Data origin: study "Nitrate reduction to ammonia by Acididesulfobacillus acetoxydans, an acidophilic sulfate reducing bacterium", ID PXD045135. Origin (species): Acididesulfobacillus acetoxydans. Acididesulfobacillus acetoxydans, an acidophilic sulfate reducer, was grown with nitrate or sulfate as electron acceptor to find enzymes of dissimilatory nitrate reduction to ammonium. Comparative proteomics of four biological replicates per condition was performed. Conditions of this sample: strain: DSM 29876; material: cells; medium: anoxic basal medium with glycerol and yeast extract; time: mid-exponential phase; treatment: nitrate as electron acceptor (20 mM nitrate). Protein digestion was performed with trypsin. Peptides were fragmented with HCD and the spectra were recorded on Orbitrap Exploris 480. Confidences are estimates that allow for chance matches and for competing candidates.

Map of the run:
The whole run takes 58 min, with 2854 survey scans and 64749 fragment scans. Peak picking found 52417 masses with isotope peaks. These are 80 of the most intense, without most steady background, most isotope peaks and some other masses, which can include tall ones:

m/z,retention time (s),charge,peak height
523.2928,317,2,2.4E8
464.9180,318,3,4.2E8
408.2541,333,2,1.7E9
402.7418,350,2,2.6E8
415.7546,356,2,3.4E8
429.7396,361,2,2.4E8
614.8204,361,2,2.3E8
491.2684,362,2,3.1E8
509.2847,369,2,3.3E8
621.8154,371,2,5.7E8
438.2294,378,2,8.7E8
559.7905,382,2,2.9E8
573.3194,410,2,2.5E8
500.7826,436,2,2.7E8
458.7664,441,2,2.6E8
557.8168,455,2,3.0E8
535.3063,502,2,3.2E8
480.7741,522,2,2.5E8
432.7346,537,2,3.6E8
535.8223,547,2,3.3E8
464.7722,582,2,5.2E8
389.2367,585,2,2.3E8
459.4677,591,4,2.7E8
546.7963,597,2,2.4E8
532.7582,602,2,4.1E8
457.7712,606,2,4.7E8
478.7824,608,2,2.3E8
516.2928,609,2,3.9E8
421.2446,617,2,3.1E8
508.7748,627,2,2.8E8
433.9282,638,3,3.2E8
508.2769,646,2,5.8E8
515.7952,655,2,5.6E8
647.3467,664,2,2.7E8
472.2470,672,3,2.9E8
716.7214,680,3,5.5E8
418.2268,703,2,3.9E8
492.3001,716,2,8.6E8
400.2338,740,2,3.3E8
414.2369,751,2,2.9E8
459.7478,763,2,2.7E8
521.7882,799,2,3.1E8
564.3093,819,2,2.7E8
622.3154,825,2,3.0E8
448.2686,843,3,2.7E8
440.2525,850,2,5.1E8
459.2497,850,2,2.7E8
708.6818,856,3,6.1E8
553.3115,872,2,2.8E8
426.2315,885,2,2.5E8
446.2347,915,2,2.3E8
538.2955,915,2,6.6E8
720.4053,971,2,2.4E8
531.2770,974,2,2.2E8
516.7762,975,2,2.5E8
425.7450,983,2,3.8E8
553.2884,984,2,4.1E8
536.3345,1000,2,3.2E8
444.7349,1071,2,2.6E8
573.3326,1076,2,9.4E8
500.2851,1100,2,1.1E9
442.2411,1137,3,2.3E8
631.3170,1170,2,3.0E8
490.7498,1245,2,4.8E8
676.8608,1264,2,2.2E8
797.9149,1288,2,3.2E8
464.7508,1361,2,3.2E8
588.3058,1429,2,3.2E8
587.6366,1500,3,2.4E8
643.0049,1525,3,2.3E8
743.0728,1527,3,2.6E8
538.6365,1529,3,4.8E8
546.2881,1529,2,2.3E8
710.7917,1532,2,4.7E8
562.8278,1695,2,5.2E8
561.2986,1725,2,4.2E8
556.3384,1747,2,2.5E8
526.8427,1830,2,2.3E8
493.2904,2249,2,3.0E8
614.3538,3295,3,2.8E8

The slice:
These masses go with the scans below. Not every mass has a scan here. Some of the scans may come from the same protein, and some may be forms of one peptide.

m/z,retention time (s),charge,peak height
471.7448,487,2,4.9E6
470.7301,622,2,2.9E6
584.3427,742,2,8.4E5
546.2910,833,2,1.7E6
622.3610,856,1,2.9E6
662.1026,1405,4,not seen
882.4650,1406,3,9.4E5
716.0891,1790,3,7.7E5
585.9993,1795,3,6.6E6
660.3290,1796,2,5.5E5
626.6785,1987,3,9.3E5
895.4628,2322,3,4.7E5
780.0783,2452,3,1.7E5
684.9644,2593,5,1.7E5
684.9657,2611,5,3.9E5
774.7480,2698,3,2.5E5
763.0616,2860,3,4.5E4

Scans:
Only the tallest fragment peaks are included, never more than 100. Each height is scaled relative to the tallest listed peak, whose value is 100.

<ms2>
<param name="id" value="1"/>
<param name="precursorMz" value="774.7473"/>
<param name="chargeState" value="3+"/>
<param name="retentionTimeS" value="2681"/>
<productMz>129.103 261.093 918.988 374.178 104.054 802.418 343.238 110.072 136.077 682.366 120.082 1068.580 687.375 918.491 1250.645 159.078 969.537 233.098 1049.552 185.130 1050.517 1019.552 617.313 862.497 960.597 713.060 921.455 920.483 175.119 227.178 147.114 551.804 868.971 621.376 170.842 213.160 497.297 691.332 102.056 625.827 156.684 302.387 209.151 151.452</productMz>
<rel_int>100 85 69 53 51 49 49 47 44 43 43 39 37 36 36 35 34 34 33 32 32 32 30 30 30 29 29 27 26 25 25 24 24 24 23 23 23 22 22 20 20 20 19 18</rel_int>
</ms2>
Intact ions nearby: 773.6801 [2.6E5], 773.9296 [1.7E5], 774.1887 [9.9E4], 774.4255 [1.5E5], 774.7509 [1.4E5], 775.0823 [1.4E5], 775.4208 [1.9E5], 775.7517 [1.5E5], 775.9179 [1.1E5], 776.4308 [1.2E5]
Putative peptide: MELLTDLYVSELIGKPVMDR (confidence 90%)
Protein: CBS domain protein (DEACI_1908, A0A8S0WND8)
Peak annotations:
175.119,y1
617.313,y5
918.491,y16^2+
261.093,b2
374.178,b3
233.098,a2
102.056,imm(E)
104.054,imm(M)
136.077,imm(Y)
918.988,y16^2+ isotope

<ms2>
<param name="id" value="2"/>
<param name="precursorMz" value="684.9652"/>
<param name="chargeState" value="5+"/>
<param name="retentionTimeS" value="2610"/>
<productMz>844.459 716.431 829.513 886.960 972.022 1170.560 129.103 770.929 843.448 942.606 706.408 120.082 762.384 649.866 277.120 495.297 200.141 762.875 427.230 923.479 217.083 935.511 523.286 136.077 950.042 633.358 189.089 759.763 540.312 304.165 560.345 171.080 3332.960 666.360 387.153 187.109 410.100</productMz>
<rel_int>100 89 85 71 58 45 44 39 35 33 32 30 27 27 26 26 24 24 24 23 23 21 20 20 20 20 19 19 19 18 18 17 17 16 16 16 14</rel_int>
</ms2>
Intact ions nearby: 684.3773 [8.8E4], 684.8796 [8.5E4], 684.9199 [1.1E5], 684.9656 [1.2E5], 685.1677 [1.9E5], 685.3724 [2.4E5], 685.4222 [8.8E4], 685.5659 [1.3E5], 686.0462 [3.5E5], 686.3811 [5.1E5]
Putative peptide: TDSTPVEQPKPTAGNPLFEIYSLFLDKKER (confidence 90%)
Protein: Tryptophan--tRNA ligase (trpS, A0A8S0XAT2)
Peak annotations:
304.165,y2
649.866,y10^2+
706.408,y11^2+
770.929,y12^2+
844.459,y13^2+
633.358,y15^3+
217.083,b2
762.384,b15^2+
387.153,b4-H2O
189.089,a2
495.297,internal-PKPTA
120.082,imm(F)
136.077,imm(Y)

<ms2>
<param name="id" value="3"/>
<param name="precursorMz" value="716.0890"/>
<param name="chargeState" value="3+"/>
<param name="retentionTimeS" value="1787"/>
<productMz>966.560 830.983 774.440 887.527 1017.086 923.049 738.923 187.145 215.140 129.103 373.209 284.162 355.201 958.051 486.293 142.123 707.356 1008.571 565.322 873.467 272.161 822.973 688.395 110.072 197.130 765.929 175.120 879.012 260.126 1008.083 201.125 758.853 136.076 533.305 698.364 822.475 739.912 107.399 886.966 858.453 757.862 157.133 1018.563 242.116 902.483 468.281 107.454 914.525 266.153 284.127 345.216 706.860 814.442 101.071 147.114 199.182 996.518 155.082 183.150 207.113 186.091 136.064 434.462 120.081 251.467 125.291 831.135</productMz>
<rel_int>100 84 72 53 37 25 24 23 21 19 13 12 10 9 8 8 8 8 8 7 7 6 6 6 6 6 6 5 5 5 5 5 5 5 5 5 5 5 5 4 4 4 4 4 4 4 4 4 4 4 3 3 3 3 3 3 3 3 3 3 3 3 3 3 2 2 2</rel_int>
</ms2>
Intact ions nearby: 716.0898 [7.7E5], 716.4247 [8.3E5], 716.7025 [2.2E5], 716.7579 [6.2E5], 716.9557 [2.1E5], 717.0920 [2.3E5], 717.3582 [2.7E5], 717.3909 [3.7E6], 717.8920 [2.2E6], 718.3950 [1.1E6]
Putative peptide: ITSALIATNLLLNKDRFSR (confidence 99%)
Protein: Pterin binding enzyme (DEACI_1429, A0A8S0XB51)
Peak annotations:
175.120,y1
565.322,y4
688.395,y11^2+
738.923,y12^2+
774.440,y13^2+
830.983,y14^2+
887.527,y15^2+
923.049,y16^2+
966.560,y17^2+
1017.086,y18^2+
215.140,b2
373.209,b4
486.293,b5
765.929,y13-NH3^2+
822.475,y14-NH3^2+
879.012,y15-NH3^2+
914.525,y16-NH3^2+
958.051,y17-NH3^2+
1008.083,y18-H2O^2+
1008.571,y18-NH3^2+
197.130,b2-H2O
284.162,b3-H2O
355.201,b4-H2O
468.281,b5-H2O
187.145,a2
345.216,a4
242.116,internal-TSA-H2O
260.126,internal-TSA
272.161,internal-SAL
120.081,imm(F)
822.973,y14-NH3^2+ isotope

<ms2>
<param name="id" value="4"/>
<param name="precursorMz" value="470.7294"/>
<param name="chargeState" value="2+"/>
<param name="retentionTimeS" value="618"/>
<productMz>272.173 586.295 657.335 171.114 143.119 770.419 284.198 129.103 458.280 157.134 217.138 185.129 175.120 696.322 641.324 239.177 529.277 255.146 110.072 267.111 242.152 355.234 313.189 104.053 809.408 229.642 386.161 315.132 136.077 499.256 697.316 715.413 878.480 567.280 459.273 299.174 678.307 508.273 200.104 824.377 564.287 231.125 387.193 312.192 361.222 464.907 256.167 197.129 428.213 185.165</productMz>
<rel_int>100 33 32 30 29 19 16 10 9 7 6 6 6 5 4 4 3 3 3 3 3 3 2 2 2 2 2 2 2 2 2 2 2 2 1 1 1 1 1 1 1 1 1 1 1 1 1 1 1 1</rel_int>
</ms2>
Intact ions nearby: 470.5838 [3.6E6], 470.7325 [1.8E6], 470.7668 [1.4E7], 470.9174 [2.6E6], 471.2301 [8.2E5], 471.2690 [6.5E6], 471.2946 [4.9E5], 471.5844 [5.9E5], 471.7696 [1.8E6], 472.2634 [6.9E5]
Putative peptide: MIEYQEK (confidence 80%)
Protein: Tryptophan--tRNA ligase (trpS, A0A8S0XAT2), if the peptide is right
Peak annotations:
567.280,y4
696.322,y5
809.408,y6
129.103,y1-H2O
387.193,y3-NH3
678.307,y5-H2O
217.138,a2
104.053,imm(M)
136.077,imm(Y)

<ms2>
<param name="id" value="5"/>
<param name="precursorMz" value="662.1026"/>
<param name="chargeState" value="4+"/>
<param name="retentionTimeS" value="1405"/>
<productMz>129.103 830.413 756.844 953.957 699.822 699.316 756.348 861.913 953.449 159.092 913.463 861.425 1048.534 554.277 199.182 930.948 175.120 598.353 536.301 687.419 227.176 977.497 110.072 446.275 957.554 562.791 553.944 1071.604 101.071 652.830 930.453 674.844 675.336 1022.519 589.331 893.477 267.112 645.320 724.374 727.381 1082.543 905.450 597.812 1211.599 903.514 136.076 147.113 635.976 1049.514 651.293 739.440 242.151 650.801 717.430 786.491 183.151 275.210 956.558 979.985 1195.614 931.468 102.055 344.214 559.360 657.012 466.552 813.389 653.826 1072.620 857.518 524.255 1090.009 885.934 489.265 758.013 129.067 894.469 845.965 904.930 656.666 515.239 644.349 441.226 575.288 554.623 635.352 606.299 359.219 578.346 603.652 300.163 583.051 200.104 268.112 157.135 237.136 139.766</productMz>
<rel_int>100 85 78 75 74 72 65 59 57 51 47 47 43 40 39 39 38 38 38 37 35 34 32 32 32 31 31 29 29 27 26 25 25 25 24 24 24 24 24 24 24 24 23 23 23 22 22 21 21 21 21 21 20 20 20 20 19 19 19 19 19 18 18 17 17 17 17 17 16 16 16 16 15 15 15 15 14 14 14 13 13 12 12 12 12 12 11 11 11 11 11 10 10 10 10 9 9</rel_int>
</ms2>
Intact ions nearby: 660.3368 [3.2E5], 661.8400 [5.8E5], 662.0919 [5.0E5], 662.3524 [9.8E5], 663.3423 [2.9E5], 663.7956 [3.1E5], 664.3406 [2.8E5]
Putative peptide: KFVALQVAEPDVHYAPVKEDAYR (confidence 99%)
Protein: CBS domain protein (DEACI_1908, A0A8S0WND8)
Peak annotations:
175.120,y1
524.255,y4
977.497,y8
489.265,y8^2+
1048.534,y9
1211.599,y10
606.299,y10^2+
674.844,y11^2+
724.374,y12^2+
830.413,y14^2+
553.944,y14^3+
930.453,y16^2+
979.985,y17^2+
446.275,b4
559.360,b5
687.419,b6
344.214,b6^2+
786.491,b7
857.518,b8
885.934,y15-H2O^2+
101.071,imm(Q)
102.055,imm(E)
110.072,imm(H)
136.076,imm(Y)
554.277,y14^3+ isotope
930.948,y16^2+ isotope

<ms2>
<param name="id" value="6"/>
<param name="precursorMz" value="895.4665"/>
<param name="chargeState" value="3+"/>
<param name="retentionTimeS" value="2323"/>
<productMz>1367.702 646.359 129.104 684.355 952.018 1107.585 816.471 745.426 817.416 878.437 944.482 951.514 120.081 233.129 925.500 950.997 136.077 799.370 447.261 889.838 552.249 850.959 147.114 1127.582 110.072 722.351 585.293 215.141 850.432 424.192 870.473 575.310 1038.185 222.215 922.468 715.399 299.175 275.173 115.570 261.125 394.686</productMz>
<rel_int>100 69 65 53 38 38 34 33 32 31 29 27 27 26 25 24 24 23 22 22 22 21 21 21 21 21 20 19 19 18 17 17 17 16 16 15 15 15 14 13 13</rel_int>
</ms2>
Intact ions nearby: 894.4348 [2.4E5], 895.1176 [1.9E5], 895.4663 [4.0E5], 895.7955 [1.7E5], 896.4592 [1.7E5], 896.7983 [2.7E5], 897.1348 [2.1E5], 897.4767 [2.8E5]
Putative peptide: unidentified

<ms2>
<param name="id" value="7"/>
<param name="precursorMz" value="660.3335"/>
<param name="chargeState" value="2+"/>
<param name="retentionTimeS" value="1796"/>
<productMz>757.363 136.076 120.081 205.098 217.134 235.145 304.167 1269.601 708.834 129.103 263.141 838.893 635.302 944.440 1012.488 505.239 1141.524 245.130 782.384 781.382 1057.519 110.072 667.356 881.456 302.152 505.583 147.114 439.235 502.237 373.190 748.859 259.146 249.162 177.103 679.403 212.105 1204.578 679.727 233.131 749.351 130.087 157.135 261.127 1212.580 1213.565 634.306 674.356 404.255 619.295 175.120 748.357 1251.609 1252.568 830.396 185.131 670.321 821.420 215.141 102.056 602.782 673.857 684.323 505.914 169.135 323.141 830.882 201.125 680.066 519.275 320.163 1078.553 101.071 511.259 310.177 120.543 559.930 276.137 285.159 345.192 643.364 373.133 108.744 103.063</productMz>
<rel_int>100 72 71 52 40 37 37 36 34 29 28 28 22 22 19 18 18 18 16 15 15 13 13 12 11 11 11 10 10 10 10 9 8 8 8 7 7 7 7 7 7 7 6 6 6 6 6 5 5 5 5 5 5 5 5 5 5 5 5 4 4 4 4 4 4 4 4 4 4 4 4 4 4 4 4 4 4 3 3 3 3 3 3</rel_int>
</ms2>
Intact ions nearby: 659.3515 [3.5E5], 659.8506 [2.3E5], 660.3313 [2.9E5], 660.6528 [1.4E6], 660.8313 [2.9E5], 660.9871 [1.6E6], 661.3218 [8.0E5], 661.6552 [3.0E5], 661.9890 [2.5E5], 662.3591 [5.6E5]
Putative peptide: VYIYFDDGSIK (confidence 99%)
Protein: DUF2442 domain-containing protein (DEACI_3338, A0A8S0W9J9)
Peak annotations:
147.114,y1
404.255,y4
519.275,y5
634.306,y6
781.382,y7
944.440,y8
1057.519,y9
263.141,b2
129.103,y1-H2O
130.087,y1-NH3
245.130,b2-H2O
235.145,a2
120.081,imm(F)
136.076,imm(Y)
Further peaks fit a co-eluting peptide: FGVYPFGAEMVDRSNYK (3+, m/z 660.65): b2 205.098, b3 304.167, y2 310.177, y5 667.356, y6 782.384, y7 881.456, y8 1012.488, y10 1212.580, y11 1269.601

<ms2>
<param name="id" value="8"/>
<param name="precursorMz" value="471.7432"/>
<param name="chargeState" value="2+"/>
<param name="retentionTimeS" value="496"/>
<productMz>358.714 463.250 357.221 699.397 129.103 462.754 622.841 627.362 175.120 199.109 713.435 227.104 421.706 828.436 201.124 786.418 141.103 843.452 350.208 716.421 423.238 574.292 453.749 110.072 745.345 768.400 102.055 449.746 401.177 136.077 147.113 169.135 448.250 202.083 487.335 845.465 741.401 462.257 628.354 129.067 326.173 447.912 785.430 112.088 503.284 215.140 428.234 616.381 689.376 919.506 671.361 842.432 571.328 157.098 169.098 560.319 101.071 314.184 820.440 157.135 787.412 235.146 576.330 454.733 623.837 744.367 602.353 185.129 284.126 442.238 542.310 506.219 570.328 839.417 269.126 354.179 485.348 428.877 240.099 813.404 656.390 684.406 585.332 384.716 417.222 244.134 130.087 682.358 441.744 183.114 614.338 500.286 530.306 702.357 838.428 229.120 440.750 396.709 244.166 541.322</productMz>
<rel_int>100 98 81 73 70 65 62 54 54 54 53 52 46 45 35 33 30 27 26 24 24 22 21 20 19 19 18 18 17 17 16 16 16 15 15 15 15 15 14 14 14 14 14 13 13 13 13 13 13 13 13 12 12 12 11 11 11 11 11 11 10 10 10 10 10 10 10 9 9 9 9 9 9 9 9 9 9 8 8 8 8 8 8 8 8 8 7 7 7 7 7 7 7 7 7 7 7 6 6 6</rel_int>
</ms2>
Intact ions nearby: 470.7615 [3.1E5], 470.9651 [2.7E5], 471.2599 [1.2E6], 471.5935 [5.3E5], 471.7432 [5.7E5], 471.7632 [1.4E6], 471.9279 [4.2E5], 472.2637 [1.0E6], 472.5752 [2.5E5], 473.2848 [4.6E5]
Putative peptide: NSNPLQNR (confidence 90%)
Protein: Metal-sensitive transcriptional repressor (DEACI_1020, A0A8S0XVL3)
Peak annotations:
175.120,y1
417.222,y3
530.306,y4
627.362,y5
314.184,y5^2+
741.401,y6
828.436,y7
202.083,b2
101.071,imm(Q)
112.088,imm(R-NH3)

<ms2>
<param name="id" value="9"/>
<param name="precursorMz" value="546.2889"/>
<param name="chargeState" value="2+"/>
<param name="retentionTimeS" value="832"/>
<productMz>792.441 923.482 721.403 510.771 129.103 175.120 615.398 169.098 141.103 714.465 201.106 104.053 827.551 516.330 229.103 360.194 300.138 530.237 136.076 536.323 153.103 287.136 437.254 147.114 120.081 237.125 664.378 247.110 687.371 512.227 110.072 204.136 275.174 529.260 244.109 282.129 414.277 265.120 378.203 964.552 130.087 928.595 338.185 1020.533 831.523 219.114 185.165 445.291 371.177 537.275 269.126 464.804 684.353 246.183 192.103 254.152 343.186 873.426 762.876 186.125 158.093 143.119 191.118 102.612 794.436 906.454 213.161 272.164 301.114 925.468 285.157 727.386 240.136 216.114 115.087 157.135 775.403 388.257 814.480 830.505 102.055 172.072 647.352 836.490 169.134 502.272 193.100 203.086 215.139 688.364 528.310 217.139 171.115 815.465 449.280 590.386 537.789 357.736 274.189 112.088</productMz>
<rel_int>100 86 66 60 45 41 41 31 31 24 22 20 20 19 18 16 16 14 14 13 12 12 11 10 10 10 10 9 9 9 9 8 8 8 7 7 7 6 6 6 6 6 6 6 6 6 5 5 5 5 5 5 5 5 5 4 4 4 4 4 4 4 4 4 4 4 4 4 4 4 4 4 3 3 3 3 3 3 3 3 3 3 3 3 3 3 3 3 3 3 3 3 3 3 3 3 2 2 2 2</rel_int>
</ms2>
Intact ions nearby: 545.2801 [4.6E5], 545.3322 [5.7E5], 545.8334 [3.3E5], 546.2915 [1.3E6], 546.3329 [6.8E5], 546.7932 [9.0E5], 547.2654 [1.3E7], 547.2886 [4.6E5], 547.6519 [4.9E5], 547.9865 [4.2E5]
Putative peptide: APMAGQVVYR (confidence 99%)
Protein: Phosphatidylserine decarboxylase proenzyme (psd, A0A8S0XWQ0)
Peak annotations:
175.120,y1
338.185,y2
437.254,y3
536.323,y4
664.378,y5
721.403,y6
792.441,y7
923.482,y8
1020.533,y9
510.771,y9^2+
169.098,b2
300.138,b3
371.177,b4
158.093,y1-NH3
647.352,y5-NH3
906.454,y8-NH3
282.129,b3-H2O
141.103,a2
201.106,internal-PM-CO
203.086,internal-MA
229.103,internal-PM
285.157,internal-GQV
104.053,imm(M)
112.088,imm(R-NH3)
136.076,imm(Y)

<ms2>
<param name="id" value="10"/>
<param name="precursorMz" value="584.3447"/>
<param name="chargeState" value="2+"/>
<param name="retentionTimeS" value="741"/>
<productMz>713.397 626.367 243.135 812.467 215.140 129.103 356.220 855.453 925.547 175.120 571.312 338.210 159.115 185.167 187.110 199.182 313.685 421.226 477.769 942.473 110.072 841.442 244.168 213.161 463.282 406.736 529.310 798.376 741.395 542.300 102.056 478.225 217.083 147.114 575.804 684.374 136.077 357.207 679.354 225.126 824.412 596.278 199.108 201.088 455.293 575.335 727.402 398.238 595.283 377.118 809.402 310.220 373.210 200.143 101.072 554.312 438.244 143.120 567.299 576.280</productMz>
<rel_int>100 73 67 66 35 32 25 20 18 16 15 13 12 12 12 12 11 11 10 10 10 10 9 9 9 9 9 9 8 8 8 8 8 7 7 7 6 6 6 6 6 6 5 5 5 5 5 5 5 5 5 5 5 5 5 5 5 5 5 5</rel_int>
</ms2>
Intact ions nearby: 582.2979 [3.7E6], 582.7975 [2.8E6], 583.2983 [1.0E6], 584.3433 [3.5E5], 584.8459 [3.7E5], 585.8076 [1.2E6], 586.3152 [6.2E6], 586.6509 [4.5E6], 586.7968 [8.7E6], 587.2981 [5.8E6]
Putative peptide: ELIVSPPERK (confidence 99%)
Protein: CBS domain protein (DEACI_1908, A0A8S0WND8)
Peak annotations:
147.114,y1
529.310,y4
626.367,y5
313.685,y5^2+
713.397,y6
357.207,y6^2+
812.467,y7
406.736,y7^2+
925.547,y8
463.282,y8^2+
243.135,b2
356.220,b3
455.293,b4
129.103,y1-H2O
225.126,b2-H2O
338.210,b3-H2O
102.056,a1
215.140,a2
575.335,prec-H2O^2+
159.115,internal-VS-CO
185.167,internal-IV-CO
187.110,internal-VS
213.161,internal-IV

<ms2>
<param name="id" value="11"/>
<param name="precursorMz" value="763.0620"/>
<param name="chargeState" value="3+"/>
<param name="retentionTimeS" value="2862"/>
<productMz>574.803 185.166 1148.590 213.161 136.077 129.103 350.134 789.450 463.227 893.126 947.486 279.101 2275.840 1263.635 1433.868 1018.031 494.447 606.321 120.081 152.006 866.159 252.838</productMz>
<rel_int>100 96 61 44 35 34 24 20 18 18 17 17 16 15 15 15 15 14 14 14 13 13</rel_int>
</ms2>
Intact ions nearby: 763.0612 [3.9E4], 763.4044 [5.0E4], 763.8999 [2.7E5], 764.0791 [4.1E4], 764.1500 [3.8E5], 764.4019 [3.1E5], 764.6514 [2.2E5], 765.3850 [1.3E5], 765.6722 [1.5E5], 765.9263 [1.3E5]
Putative peptide: not identified

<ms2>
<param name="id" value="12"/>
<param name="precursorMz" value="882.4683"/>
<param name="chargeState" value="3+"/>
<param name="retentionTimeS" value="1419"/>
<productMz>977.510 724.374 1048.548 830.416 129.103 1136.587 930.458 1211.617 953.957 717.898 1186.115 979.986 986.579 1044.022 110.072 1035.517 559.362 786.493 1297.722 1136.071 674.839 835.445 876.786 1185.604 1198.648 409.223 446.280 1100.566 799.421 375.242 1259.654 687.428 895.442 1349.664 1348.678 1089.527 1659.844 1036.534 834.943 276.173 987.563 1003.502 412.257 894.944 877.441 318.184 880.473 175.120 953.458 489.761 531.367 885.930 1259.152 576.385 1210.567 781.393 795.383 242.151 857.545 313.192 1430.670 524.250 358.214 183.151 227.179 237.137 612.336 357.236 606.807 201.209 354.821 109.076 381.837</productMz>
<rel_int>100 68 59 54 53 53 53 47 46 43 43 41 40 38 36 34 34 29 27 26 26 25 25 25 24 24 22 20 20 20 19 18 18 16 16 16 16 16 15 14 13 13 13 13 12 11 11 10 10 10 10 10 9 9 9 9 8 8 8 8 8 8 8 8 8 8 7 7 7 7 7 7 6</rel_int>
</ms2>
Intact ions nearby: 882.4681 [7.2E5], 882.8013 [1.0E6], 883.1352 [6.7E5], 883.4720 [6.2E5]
Same neutral mass as scan 5, at another charge and at about the same time. Shared peaks include scan 5's y8, y9, y10, y11^2+, y12^2+, y14^2+, y16^2+ and y17^2+.
Putative peptide: KFVALQVAEPDVHYAPVKEDAYR (confidence 99%)
Protein: CBS domain protein (DEACI_1908, A0A8S0WND8)
Peak annotations:
175.120,y1
409.223,y3
524.250,y4
781.393,y6
880.473,y7
977.510,y8
1048.548,y9
1211.617,y10
1348.678,y11
674.839,y11^2+
724.374,y12^2+
1659.844,y14
830.416,y14^2+
894.944,y15^2+
930.458,y16^2+
979.986,y17^2+
1044.022,y18^2+
1100.566,y19^2+
1136.071,y20^2+
1185.604,y21^2+
1259.152,y22^2+
276.173,b2
375.242,b3
446.280,b4
559.362,b5
687.428,b6
786.493,b7
857.545,b8
986.579,b9
1198.648,b11
1297.722,b12
717.898,b13^2+
799.421,b14^2+
834.943,b15^2+
885.930,y15-H2O^2+
1035.517,y18-NH3^2+
357.236,b3-H2O
358.214,b3-NH3
531.367,a5
876.786,prec-NH3^3+
237.137,internal-VH
242.151,internal-LQ
313.192,internal-ALQ
318.184,internal-FVA
412.257,internal-VALQ
110.072,imm(H)
835.445,b15^2+ isotope
895.442,y15^2+ isotope
1186.115,y21^2+ isotope
1259.654,y22^2+ isotope

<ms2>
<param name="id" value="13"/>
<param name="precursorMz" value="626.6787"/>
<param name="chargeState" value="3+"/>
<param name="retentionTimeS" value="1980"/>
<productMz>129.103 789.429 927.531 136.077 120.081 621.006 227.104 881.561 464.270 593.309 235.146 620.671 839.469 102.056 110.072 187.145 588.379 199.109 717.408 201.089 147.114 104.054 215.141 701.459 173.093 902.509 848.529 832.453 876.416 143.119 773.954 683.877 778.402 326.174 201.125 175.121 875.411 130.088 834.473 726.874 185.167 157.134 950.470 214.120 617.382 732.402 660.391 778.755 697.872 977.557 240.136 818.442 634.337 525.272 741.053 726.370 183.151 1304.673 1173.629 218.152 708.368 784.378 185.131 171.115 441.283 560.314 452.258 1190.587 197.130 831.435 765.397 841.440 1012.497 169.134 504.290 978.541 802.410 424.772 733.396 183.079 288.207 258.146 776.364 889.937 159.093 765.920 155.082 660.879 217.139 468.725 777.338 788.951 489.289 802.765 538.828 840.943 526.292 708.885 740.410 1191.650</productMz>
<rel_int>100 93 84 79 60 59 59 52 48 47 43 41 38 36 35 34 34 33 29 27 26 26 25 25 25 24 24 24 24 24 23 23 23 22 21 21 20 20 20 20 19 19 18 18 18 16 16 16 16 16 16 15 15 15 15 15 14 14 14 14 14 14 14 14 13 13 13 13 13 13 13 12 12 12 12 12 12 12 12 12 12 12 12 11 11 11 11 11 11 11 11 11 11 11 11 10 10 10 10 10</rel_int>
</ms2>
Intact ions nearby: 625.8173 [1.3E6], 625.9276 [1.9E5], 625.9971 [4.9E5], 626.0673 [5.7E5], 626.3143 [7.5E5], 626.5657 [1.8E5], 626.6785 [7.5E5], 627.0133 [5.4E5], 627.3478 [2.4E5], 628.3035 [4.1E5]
Putative peptide: EAMLNKDVEFIKELAK (confidence 99%)
Protein: Pterin binding enzyme (DEACI_1429, A0A8S0XB51)
Peak annotations:
147.114,y1
218.152,y2
588.379,y5
701.459,y6
848.529,y7
424.772,y7^2+
977.557,y8
489.289,y8^2+
538.828,y9^2+
1191.650,y10
660.391,y11^2+
717.408,y12^2+
773.954,y13^2+
839.469,y14^2+
201.089,b2
129.103,y1-H2O
130.088,y1-NH3
201.125,y2-NH3
708.885,y12-NH3^2+
183.079,b2-H2O
784.378,b7-H2O
1012.497,b9-H2O
765.397,b13-H2O^2+
102.056,a1
173.093,a2
620.671,prec-H2O^3+
621.006,prec-NH3^3+
104.054,imm(M)
120.081,imm(F)
Further peaks fit a co-eluting peptide: VPEVFMGDVIGDLNSKR (3+, m/z 626.00): y1 175.121, b2 197.130, b3 326.174, y4 504.290, y5 617.382, y6 732.402, y7 789.429, y8 902.509, y11 1173.629, y12 1304.673

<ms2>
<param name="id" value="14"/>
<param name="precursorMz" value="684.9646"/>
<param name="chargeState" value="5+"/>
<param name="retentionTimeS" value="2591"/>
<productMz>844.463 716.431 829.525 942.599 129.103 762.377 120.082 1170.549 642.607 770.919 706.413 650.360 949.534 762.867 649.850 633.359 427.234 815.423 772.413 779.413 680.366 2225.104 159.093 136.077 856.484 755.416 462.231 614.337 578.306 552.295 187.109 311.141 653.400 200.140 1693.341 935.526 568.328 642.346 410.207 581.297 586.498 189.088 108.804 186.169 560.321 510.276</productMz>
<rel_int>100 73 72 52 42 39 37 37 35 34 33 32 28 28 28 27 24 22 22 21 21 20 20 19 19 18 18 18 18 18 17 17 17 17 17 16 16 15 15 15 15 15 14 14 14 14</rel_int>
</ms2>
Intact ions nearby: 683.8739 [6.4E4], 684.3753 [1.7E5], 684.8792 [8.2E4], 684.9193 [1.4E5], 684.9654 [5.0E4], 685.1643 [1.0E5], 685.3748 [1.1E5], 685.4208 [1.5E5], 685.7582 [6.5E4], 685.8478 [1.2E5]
Same precursor as scan 2 and at about the same time. The peaks in common include that scan's b15^2+, y11^2+, y12^2+, y13^2+ and y15^3+.
Putative peptide: TDSTPVEQPKPTAGNPLFEIYSLFLDKKER (confidence 60%)
Protein: Tryptophan--tRNA ligase (trpS, A0A8S0XAT2), if the peptide is right
Peak annotations:
935.526,y7
568.328,y9^2+
649.850,y10^2+
706.413,y11^2+
770.919,y12^2+
844.463,y13^2+
949.534,y15^2+
633.359,y15^3+
762.377,b15^2+
189.088,a2
120.082,imm(F)
136.077,imm(Y)
Further peaks fit a co-eluting peptide: LGANAILGVSLAAAK (2+, m/z 684.92): b5 427.234, b7 653.400, y8 716.431, y9 829.525, y10 942.599

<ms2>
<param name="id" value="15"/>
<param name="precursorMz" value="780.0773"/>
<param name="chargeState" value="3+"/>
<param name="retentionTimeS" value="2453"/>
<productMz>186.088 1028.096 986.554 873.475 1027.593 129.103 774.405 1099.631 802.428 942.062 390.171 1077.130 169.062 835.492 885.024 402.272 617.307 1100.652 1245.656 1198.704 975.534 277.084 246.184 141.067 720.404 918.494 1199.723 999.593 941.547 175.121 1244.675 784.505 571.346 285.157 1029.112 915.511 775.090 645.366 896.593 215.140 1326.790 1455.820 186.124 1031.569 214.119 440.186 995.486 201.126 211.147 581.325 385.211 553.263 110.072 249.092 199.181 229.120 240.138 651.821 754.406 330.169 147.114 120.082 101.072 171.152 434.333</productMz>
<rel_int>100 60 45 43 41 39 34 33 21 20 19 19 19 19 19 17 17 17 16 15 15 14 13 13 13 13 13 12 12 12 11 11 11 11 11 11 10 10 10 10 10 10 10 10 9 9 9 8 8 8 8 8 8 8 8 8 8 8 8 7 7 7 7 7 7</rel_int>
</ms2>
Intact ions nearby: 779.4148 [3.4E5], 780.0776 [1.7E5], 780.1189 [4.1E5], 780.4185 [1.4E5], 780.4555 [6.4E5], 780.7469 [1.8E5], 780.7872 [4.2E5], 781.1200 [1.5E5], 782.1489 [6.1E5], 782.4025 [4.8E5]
Relative to scan 1, the neutral mass is about 15.99 Da heavier. Recurring here: that scan's y1, y5 and y16^2+. Shifted by that mass: that scan's b2 to 277.084, b3 to 390.171.
Putative peptide: M[+15.9949]ELLTDLYVSELIGKPVMDR (confidence 90%)
Protein: CBS domain protein (DEACI_1908, A0A8S0WND8)
Peak annotations:
175.121,y1
617.307,y5
802.428,y7
915.511,y8
1244.675,y11
918.494,y16^2+
1031.569,y18^2+
277.084,b2
390.171,b3
995.486,b8
249.092,a2
774.405,prec-NH3^3+
Further peaks fit a co-eluting peptide: ANVGDIVTIEKVLLVEQDGVVK (3+, m/z 780.12): y1 147.114, b2 186.088, y2 246.184, b3 285.157, y4 402.272, y8 873.475, y9 986.554, y11 1198.704

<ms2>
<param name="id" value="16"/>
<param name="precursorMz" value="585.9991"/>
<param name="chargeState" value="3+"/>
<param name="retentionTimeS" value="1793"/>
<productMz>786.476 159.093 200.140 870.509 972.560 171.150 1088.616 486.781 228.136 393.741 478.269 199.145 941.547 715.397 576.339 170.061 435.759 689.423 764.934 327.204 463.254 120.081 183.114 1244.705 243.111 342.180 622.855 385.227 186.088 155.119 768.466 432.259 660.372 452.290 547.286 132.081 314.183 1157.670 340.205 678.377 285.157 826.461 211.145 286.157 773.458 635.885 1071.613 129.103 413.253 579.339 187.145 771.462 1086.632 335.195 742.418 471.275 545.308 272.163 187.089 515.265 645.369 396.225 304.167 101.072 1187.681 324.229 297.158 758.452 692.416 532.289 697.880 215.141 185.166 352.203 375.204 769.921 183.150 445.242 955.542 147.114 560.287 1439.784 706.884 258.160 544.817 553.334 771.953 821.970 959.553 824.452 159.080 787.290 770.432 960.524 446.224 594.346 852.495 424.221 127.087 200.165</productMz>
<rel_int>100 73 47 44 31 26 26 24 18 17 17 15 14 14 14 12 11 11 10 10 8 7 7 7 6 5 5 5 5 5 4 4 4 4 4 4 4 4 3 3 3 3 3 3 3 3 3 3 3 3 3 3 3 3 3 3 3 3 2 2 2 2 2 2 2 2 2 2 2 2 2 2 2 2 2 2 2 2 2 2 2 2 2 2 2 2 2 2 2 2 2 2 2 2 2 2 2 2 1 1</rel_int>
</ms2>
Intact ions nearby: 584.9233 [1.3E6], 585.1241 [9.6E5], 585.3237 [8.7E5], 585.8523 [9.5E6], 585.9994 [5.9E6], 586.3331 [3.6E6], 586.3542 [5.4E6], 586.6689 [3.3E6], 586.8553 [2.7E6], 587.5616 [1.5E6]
Putative peptide: NLVGQGVFAPLIDREK (confidence 99%)
Protein: DUF2442 domain-containing protein (DEACI_3338, A0A8S0W9J9)
Peak annotations:
147.114,y1
432.259,y3
547.286,y4
660.372,y5
773.458,y6
870.509,y7
435.759,y7^2+
941.547,y8
471.275,y8^2+
1088.616,y9
544.817,y9^2+
1187.681,y10
594.346,y10^2+
1244.705,y11
622.855,y11^2+
715.397,y13^2+
764.934,y14^2+
228.136,b2
327.204,b3
129.103,y1-H2O
852.495,y7-H2O
678.377,y12-NH3^2+
706.884,y13-NH3^2+
200.140,a2
243.111,internal-GQG
285.157,internal-VGQ
304.167,internal-GVF
324.229,internal-PLI
342.180,internal-VGQG
375.204,internal-GVFA
101.072,imm(Q)
120.081,imm(F)
Further peaks fit a co-eluting peptide: VVWPLIQTSK (2+, m/z 585.85): b2 199.145, y3 335.195, b3 385.227, y4 463.254, y5 576.339, y6 689.423, y7 786.476, y8 972.560

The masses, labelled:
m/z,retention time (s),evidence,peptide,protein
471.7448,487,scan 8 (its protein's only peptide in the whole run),NSNPLQNR,Metal-sensitive transcriptional repressor (A0A8S0XVL3) (rests on one peptide)
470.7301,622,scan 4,MIEYQEK (uncertain),"trpS, if the peptide is right"
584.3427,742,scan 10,ELIVSPPERK,CBS domain protein (A0A8S0WND8)
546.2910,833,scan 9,APMAGQVVYR,psd
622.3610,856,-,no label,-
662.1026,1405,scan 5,KFVALQVAEPDVHYAPVKEDAYR,CBS domain protein (A0A8S0WND8)
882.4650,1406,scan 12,KFVALQVAEPDVHYAPVKEDAYR,CBS domain protein (A0A8S0WND8)
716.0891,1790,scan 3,ITSALIATNLLLNKDRFSR,Pterin binding enzyme (A0A8S0XB51)
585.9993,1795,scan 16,NLVGQGVFAPLIDREK,DUF2442 domain-containing protein (A0A8S0W9J9)
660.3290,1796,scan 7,VYIYFDDGSIK,DUF2442 domain-containing protein (A0A8S0W9J9)
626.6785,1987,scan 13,EAMLNKDVEFIKELAK,Pterin binding enzyme (A0A8S0XB51)
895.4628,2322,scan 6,no label,-
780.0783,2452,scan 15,M[+15.9949]ELLTDLYVSELIGKPVMDR,CBS domain protein (A0A8S0WND8)
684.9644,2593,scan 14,TDSTPVEQPKPTAGNPLFEIYSLFLDKKER (uncertain),"trpS, if the peptide is right"
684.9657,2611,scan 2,TDSTPVEQPKPTAGNPLFEIYSLFLDKKER,trpS
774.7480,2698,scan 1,MELLTDLYVSELIGKPVMDR,CBS domain protein (A0A8S0WND8)
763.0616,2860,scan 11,no label,-

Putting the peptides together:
- Scans 1, 5, 10, 12 and 15: 3 peptides of CBS domain protein (DEACI_1908, A0A8S0WND8). These scans cover residues 1-20, 67-89 and 340-349 of its 412 residues.
- Scans 3 and 13: 2 peptides of Pterin binding enzyme (DEACI_1429, A0A8S0XB51). These scans cover residues 17-32 and 232-250 of its 263 residues.
- Scans 7 and 16: 2 peptides of DUF2442 domain-containing protein (DEACI_3338, A0A8S0W9J9). These scans cover residues 18-28 and 34-49 of its 104 residues.